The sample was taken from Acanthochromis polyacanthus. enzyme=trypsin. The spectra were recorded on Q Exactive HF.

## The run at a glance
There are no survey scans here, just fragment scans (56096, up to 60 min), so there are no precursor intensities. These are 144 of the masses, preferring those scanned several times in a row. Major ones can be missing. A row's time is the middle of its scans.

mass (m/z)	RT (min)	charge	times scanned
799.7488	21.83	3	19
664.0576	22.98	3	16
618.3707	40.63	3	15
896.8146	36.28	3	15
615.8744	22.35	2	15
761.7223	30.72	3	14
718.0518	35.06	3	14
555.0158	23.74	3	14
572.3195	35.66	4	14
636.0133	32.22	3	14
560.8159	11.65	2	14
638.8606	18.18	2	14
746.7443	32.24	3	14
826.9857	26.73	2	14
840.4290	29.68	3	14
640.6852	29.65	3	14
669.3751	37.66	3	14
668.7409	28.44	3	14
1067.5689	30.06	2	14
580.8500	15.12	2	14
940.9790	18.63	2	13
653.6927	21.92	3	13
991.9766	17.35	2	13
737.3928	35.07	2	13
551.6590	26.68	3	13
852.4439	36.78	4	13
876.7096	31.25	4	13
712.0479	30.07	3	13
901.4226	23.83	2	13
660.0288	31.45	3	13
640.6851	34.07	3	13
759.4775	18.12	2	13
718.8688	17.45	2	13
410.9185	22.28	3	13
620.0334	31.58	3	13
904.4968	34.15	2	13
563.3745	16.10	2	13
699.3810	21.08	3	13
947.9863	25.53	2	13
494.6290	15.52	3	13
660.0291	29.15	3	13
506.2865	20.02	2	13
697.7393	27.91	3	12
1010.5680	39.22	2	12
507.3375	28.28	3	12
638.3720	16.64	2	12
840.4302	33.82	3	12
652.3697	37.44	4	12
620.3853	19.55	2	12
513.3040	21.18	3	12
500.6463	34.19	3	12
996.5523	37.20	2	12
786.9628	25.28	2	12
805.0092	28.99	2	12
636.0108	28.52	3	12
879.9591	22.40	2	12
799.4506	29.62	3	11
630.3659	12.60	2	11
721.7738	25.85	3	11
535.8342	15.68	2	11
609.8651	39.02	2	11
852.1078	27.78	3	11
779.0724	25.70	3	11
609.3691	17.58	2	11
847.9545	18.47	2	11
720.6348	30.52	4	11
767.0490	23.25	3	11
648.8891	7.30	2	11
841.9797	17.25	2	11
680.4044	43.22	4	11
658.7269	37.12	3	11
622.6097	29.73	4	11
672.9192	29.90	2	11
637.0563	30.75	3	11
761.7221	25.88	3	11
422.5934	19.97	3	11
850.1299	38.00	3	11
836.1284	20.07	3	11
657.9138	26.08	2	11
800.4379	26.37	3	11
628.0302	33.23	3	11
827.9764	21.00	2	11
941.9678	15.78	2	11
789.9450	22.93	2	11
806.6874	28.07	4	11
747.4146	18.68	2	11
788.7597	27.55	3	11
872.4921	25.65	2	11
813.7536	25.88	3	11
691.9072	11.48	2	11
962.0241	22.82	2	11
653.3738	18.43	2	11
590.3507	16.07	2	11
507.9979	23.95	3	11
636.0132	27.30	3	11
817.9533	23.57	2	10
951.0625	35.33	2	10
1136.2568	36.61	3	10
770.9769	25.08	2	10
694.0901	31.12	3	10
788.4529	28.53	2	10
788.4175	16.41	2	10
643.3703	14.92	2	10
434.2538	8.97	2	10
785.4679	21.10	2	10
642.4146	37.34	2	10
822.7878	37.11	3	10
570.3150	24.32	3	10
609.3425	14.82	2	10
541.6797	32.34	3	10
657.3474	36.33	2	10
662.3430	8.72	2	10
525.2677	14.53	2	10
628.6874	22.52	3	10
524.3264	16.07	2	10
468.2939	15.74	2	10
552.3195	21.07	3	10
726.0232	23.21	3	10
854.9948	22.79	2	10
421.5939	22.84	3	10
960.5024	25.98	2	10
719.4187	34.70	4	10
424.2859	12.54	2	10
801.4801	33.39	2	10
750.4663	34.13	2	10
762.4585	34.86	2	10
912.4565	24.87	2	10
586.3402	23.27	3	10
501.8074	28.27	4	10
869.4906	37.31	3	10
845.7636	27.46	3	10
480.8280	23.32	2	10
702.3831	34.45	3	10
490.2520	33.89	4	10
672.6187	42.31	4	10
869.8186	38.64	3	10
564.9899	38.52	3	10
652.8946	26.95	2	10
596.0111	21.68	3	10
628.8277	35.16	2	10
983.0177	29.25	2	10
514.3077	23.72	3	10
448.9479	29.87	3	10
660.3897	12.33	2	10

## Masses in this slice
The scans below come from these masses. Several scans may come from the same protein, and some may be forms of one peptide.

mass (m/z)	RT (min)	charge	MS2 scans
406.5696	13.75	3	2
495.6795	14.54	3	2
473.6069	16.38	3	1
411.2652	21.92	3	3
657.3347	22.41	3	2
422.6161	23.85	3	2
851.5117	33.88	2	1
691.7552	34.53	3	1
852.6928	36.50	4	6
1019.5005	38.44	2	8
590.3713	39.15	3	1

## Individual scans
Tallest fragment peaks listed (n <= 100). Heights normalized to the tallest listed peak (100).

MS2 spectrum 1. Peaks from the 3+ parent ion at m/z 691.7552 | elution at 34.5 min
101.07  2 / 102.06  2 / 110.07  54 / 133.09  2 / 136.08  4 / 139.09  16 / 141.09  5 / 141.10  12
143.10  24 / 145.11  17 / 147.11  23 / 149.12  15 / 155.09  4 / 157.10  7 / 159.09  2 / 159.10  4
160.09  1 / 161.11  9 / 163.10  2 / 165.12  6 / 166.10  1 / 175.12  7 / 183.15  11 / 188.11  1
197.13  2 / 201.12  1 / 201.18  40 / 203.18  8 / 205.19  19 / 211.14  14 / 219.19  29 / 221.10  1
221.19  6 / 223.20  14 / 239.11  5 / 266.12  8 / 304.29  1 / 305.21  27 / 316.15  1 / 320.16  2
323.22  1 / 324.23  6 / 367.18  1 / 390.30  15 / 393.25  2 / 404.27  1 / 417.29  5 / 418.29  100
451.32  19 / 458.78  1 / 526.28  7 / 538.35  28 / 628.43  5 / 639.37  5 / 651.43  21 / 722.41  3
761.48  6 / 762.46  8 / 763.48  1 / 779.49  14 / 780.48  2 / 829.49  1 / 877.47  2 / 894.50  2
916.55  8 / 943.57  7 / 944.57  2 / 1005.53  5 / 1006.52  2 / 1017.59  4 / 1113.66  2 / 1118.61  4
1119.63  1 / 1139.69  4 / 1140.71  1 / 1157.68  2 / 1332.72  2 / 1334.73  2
Identified fragments: [(451.32, "y1 +K(+304.21)"), (538.35, "y2 +S"), (651.43, "y3 +I"), (779.49, "y4 +Q"), (916.55, "y5 +H"), (458.78, "y5 2+"), (1017.59, "y6 +T"), (1332.72, "y9 +SDL"), (418.29, "b1 +(+304.21)-I"), (628.43, "b3 +PL"), (943.57, "b6 +LSD"), (761.48, "y4-H2O"), (762.46, "y4-NH3"), (1113.66, "y7-NH3"), (1139.69, "b8-H2O"), (390.30, "a1"), (183.15, "PL-CO internal"), (201.12, "LS internal"), (211.14, "PL internal"), (221.10, "TH-H2O internal"), (239.11, "TH internal"), (266.12, "HQ internal"), (316.15, "LSD internal"), (324.23, "PLL internal"), (526.28, "PLLSD internal"), (639.37, "PLLSDL internal"), (101.07, "imm. Q"), (110.07, "imm. H"), (305.21, "tag ion")]
Sequence: (+304.21)-IPLLSDLTHQISK(+304.21)
Conf.: firm, 99%

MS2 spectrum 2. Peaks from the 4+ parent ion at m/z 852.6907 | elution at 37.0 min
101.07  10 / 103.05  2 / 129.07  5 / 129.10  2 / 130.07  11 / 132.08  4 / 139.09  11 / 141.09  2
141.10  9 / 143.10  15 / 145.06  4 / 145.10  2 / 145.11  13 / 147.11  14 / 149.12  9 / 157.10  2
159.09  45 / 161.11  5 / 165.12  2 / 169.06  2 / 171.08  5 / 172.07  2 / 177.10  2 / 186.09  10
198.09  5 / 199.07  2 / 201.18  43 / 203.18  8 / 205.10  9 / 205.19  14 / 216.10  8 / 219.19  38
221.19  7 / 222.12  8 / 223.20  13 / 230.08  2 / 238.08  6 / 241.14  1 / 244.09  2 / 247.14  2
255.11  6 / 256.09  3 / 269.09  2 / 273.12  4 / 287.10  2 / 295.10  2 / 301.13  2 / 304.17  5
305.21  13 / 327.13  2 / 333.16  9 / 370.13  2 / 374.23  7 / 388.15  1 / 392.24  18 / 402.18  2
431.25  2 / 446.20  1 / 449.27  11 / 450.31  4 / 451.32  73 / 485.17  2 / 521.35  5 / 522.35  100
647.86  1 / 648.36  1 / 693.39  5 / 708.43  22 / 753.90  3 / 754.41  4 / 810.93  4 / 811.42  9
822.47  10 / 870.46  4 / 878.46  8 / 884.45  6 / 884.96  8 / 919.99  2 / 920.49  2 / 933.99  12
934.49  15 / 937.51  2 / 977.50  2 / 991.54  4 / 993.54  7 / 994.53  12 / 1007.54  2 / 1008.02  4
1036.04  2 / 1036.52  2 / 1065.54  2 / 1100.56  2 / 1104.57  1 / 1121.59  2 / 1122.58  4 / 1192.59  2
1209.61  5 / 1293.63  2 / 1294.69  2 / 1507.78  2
Identified fragments: nothing assigned
Sequence: no confident match
Seems to contain ions of: (+304.21)-SGPFGQLFRPDNFVFGQSGAGNNWAK(+304.21) (4+, m/z 852.44): b2 449.27, y1 451.32, y2 522.35, b4 693.39, y3 708.43, y4 822.47, b6 878.46, y6 993.54

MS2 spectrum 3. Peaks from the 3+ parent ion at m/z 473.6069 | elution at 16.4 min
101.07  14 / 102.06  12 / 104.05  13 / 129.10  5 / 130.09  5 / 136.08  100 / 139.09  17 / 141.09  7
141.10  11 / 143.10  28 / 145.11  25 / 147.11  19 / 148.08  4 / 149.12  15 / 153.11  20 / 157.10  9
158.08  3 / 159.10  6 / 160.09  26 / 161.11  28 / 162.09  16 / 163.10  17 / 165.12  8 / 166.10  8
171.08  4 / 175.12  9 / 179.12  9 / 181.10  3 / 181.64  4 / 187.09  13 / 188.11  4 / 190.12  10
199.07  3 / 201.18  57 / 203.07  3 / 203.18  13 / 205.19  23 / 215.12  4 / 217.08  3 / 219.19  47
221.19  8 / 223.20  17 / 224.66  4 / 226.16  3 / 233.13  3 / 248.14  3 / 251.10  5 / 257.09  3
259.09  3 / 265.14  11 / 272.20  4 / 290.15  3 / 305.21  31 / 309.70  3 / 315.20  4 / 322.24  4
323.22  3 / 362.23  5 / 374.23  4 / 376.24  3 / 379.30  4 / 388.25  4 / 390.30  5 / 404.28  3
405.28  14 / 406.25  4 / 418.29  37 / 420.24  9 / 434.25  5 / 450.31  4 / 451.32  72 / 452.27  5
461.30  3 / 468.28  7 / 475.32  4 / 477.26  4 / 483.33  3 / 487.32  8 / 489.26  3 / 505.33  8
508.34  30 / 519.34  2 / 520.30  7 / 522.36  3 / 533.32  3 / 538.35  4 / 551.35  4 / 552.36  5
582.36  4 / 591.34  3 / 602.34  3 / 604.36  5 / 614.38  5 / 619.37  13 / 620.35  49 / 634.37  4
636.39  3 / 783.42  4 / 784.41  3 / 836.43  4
Identified fragments: [(451.32, "y1 +K(+304.21)"), (226.16, "y1 2+"), (508.34, "y2 +G"), (636.39, "y3 +Q"), (418.29, "b1 +(+304.21)-L"), (505.33, "b2 +S"), (620.35, "b3 +D"), (783.42, "b4 +Y"), (619.37, "y3-NH3"), (487.32, "b2-H2O"), (602.34, "b3-H2O"), (390.30, "a1"), (101.07, "imm. Q"), (136.08, "imm. Y"), (305.21, "tag ion")]
Sequence: (+304.21)-LSDYQGK(+304.21)
Conf.: firm, 99%

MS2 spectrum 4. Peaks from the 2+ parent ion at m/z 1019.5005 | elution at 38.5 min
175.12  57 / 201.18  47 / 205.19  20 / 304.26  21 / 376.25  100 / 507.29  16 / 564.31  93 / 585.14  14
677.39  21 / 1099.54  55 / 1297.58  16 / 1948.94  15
Identified fragments: nothing assigned
Sequence: unassigned

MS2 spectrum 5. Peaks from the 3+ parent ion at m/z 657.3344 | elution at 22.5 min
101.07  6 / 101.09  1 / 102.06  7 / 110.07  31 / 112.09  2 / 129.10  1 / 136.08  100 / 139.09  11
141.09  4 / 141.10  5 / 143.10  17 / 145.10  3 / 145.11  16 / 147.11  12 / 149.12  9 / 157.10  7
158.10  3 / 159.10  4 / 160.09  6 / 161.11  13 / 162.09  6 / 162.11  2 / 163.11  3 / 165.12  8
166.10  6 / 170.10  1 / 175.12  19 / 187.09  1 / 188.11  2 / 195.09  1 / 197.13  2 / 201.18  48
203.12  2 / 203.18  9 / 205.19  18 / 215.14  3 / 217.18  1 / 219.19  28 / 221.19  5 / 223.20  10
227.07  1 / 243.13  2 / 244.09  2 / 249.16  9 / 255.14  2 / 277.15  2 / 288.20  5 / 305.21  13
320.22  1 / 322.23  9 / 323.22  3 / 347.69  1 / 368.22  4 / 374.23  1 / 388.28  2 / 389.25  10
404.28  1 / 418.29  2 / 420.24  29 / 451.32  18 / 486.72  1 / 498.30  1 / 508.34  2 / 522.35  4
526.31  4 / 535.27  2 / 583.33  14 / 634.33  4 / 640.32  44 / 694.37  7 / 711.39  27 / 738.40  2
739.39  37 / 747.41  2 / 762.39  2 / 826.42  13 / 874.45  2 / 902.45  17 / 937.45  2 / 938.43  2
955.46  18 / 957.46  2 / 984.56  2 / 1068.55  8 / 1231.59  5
Identified fragments: [(175.12, "y1 +R"), (288.20, "y2 +L"), (389.25, "y3 +T"), (526.31, "y4 +H"), (583.33, "y5 +G"), (711.39, "y6 +Q"), (826.42, "y7 +D"), (955.46, "y8 +E"), (1068.55, "y9 +L"), (1231.59, "y10 +Y"), (420.24, "b1 +(+304.21)-D"), (640.32, "b3 +YG"), (739.39, "b4 +V"), (902.45, "b5 +Y"), (255.14, "y4-NH3 2+"), (694.37, "y6-NH3"), (347.69, "y6-NH3 2+"), (937.45, "y8-H2O"), (938.43, "y8-NH3"), (874.45, "a5"), (129.10, "GV-CO internal"), (157.10, "GV internal"), (195.09, "GH internal"), (197.13, "TL-H2O internal"), (215.14, "TL internal"), (243.13, "LE internal"), (244.09, "DQ internal"), (249.16, "YL-CO internal"), (277.15, "YL internal"), (101.07, "imm. Q"), (102.06, "imm. E"), (110.07, "imm. H"), (112.09, "imm. R-NH3"), (136.08, "imm. Y"), (305.21, "tag ion")]
Sequence: (+304.21)-DYGVYLEDQGHTLR
Conf.: firm, 99%

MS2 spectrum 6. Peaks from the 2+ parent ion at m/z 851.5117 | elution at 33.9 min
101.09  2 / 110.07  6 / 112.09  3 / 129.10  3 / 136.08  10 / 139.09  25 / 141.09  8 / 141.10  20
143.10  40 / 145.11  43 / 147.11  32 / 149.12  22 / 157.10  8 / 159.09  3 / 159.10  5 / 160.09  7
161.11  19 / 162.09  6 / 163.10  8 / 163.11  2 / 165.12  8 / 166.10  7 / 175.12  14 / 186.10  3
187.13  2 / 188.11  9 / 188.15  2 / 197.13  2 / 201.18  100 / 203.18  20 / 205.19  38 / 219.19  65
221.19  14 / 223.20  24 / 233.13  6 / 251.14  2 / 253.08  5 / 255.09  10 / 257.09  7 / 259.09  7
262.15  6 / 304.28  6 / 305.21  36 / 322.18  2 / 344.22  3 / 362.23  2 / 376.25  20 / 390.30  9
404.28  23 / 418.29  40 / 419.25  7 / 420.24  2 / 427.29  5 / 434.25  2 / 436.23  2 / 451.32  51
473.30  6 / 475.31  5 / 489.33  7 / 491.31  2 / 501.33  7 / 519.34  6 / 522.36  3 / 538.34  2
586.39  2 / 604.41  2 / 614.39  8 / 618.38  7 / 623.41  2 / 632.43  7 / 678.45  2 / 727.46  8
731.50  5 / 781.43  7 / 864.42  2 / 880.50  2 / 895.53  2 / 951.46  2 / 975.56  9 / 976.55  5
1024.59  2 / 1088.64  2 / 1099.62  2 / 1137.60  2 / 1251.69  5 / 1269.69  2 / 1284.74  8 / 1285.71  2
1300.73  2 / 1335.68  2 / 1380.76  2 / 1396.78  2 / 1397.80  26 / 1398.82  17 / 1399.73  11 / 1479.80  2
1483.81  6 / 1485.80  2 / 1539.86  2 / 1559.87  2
Identified fragments: [(451.32, "y1 +K(+304.21)"), (614.39, "y2 +Y"), (727.46, "y3 +L"), (1284.74, "y8"), (418.29, "b1 +(+304.21)-I"), (519.34, "b2 +T"), (632.43, "b3 +I"), (731.50, "b4 +V"), (975.56, "b6 +ED"), (1088.64, "b7 +L"), (501.33, "b2-H2O"), (390.30, "a1"), (136.08, "imm. Y"), (305.21, "tag ion")]
Sequence: (+304.21)-ITIVEDLYK(+304.21)
Conf.: firm, 99%

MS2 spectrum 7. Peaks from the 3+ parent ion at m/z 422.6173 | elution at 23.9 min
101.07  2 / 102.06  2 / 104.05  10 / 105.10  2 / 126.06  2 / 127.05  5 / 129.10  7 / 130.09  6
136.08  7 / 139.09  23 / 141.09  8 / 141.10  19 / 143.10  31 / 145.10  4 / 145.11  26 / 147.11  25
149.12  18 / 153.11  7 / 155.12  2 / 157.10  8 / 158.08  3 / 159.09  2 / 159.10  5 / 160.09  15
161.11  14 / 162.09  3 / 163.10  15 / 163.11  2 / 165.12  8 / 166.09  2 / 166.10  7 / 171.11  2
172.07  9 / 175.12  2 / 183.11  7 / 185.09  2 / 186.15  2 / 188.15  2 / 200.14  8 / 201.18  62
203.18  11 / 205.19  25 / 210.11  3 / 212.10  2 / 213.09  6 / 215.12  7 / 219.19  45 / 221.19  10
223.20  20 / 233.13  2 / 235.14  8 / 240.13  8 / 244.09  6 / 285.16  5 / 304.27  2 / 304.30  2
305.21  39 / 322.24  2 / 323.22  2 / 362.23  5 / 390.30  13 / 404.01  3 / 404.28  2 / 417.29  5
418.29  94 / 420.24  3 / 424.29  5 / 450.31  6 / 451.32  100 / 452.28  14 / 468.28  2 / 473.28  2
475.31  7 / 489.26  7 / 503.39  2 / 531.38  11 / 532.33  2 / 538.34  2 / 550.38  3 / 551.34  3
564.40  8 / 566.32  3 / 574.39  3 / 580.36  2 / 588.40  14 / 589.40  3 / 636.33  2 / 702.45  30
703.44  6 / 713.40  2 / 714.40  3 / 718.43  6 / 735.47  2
Identified fragments: [(451.32, "y1 +K(+304.21)"), (550.38, "y2 +V"), (735.47, "y5 +GGA"), (418.29, "b1 +(+304.21)-L"), (531.38, "b2 +L"), (588.40, "b3 +G"), (718.43, "y5-NH3"), (390.30, "a1"), (503.39, "a2"), (285.16, "GGAV internal"), (305.21, "tag ion")]
Sequence: (+304.21)-LLGGAVK(+304.21)
Conf.: tentative, 45%
Other possibilities: something else, tentative, 55%

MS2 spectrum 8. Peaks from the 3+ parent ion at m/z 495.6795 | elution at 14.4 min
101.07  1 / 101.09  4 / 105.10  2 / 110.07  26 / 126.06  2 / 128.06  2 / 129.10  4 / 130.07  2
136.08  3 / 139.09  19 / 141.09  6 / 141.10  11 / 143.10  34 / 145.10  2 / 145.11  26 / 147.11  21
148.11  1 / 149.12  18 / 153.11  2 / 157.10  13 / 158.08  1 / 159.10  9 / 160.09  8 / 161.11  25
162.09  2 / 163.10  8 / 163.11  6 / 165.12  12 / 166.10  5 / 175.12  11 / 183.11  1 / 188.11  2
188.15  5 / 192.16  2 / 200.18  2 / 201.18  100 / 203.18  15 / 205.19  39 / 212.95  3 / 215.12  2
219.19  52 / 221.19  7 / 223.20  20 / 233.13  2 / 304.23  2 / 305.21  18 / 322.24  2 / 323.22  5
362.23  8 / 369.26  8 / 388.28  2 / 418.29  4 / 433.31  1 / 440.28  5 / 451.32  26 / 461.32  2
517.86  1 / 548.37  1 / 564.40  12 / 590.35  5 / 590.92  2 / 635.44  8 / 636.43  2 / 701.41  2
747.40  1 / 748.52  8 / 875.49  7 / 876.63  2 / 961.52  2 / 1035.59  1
Identified fragments: nothing assigned
Sequence: unassigned

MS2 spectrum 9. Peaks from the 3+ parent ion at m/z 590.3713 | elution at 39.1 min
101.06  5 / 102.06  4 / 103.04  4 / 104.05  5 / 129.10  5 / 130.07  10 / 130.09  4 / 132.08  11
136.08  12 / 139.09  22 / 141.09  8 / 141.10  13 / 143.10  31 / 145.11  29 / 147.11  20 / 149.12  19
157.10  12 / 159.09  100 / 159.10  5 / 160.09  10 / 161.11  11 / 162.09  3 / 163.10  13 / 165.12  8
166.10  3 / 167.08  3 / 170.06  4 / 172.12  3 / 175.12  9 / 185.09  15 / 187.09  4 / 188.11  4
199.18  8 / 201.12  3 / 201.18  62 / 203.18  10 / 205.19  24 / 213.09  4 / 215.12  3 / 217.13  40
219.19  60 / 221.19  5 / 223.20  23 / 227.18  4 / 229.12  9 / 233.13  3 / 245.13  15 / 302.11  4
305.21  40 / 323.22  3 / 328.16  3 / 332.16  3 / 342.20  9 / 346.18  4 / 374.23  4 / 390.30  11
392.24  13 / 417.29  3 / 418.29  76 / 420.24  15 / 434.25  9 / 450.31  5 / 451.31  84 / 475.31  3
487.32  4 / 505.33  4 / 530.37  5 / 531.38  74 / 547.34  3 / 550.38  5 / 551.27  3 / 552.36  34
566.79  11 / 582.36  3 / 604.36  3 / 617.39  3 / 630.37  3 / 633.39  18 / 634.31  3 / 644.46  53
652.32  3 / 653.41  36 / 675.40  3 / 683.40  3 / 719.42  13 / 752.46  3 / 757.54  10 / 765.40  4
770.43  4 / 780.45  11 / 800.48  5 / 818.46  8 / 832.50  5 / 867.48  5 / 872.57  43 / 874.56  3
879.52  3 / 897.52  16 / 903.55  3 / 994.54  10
Identified fragments: [(451.31, "y1 +K(+304.21)"), (552.36, "y2 +T"), (653.41, "y3 +T"), (800.48, "y4 +F"), (897.52, "y5 +P"), (418.29, "b1 +(+304.21)-I"), (531.38, "b2 +L"), (644.46, "b3 +I"), (757.54, "b4 +L"), (872.57, "b5 +D"), (879.52, "y5-H2O"), (994.54, "y6-H2O"), (390.30, "a1"), (342.20, "ILD internal"), (305.21, "tag ion")]
Sequence: (+304.21)-ILILDPFTTK(+304.21)
Conf.: firm, 99%

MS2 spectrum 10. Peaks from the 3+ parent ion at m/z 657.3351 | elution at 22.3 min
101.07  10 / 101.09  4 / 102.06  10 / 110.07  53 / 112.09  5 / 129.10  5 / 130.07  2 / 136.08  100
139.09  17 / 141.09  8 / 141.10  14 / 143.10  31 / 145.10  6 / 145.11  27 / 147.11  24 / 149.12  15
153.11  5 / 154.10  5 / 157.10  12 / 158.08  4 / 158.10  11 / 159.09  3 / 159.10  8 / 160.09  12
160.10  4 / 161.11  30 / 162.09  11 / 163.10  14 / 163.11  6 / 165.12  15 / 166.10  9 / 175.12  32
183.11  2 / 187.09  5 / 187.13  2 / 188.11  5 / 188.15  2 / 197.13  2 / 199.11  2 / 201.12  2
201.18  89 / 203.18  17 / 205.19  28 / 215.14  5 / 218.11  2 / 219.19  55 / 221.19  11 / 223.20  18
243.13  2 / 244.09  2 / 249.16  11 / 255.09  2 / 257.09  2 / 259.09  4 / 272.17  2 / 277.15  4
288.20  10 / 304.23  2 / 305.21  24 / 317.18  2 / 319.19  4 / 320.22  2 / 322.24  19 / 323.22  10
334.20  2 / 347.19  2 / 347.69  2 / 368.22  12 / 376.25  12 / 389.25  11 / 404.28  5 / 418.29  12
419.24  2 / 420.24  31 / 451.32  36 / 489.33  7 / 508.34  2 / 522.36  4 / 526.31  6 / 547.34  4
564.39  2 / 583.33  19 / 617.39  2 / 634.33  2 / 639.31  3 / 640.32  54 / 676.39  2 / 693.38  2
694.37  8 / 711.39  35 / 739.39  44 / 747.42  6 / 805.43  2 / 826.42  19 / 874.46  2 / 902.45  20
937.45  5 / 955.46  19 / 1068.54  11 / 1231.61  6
Same precursor as scan 5 and at about the same time. The peaks in common include that scan's y3, y4, y5, y6, y7, y8, y9 and y10.
Identified fragments: [(175.12, "y1 +R"), (288.20, "y2 +L"), (389.25, "y3 +T"), (526.31, "y4 +H"), (583.33, "y5 +G"), (711.39, "y6 +Q"), (826.42, "y7 +D"), (955.46, "y8 +E"), (1068.54, "y9 +L"), (1231.61, "y10 +Y"), (420.24, "b1 +(+304.21)-D"), (640.32, "b3 +YG"), (739.39, "b4 +V"), (902.45, "b5 +Y"), (693.38, "y6-H2O"), (694.37, "y6-NH3"), (347.19, "y6-H2O 2+"), (347.69, "y6-NH3 2+"), (937.45, "y8-H2O"), (874.46, "a5"), (101.07, "imm. Q"), (102.06, "imm. E"), (110.07, "imm. H"), (112.09, "imm. R-NH3"), (136.08, "imm. Y"), (305.21, "tag ion")]
Sequence: (+304.21)-DYGVYLEDQGHTLR
Conf.: firm, 99%

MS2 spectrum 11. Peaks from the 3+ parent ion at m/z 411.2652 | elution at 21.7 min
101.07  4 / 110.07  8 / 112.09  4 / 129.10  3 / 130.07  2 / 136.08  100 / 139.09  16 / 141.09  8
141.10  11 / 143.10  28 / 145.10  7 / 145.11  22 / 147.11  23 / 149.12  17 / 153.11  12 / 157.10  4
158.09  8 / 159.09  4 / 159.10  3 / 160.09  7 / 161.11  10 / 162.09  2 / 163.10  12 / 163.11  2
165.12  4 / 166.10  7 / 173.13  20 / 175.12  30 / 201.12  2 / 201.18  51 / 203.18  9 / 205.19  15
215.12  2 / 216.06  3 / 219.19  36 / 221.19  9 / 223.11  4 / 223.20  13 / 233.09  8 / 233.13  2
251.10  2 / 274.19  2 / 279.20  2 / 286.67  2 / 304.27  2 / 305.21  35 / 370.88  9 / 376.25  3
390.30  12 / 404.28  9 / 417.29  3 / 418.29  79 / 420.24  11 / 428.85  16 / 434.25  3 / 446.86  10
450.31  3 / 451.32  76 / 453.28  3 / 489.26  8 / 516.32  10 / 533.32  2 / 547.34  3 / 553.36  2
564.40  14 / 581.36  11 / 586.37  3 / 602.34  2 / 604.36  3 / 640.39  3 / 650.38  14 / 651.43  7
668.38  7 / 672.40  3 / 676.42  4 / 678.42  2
Identified fragments: nothing assigned
Sequence: unassigned

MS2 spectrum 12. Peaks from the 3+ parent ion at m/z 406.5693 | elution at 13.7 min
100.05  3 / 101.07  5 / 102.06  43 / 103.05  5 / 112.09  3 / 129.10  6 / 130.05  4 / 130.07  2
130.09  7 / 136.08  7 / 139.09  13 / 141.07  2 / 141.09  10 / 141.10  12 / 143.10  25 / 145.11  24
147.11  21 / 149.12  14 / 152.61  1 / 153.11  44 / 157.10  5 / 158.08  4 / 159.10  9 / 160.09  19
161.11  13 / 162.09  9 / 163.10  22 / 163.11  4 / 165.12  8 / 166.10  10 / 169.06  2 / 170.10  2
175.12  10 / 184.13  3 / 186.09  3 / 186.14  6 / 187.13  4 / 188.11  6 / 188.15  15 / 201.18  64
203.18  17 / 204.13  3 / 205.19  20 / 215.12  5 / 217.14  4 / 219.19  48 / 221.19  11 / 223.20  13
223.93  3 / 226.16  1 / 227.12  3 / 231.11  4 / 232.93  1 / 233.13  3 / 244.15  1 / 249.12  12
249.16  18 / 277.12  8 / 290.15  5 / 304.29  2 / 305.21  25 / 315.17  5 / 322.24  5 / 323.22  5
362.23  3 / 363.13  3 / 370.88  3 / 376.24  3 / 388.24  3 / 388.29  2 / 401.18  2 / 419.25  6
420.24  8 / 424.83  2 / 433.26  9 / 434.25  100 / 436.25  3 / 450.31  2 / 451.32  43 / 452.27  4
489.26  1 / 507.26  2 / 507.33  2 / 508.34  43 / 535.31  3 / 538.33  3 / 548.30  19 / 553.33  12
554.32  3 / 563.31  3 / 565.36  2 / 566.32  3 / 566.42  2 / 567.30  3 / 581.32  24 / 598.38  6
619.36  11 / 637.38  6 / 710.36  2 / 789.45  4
Identified fragments: nothing assigned
Sequence: no peptide assigned

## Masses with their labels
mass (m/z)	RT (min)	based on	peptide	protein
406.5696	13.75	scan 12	no label	-
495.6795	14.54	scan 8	no label	-
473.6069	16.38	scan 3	(+304.21)-LSDYQGK(+304.21)	thioredoxin-dependent peroxiredoxin (A0A3Q1H6P2)
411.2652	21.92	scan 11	no label	-
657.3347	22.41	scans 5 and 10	(+304.21)-DYGVYLEDQGHTLR	thioredoxin-dependent peroxiredoxin (A0A3Q1H6P2)
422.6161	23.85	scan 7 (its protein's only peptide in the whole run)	(+304.21)-LLGGAVK(+304.21) (only a guess)	Ethylmalonyl-CoA decarboxylase (A0A3Q1GH66), if the peptide is right (rests on one peptide)
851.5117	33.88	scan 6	(+304.21)-ITIVEDLYK(+304.21)	Syntaxin binding protein 3 (A0A3Q1F0H2)
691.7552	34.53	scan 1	(+304.21)-IPLLSDLTHQISK(+304.21)	thioredoxin-dependent peroxiredoxin (A0A3Q1H6P2)
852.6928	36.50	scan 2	no label	-
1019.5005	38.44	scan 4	no label	-
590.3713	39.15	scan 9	(+304.21)-ILILDPFTTK(+304.21)	Syntaxin binding protein 3 (A0A3Q1F0H2)

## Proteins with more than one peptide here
- Scans 1, 3, 5 and 10: 3 peptides of thioredoxin-dependent peroxiredoxin (A0A3Q1H6P2). These scans cover residues 87-93 and 158-184 of its 255 residues.
- Scans 6 and 9: 2 peptides of Syntaxin binding protein 3 (A0A3Q1F0H2). These scans cover residues 27-36 and 52-60 of its 587 residues.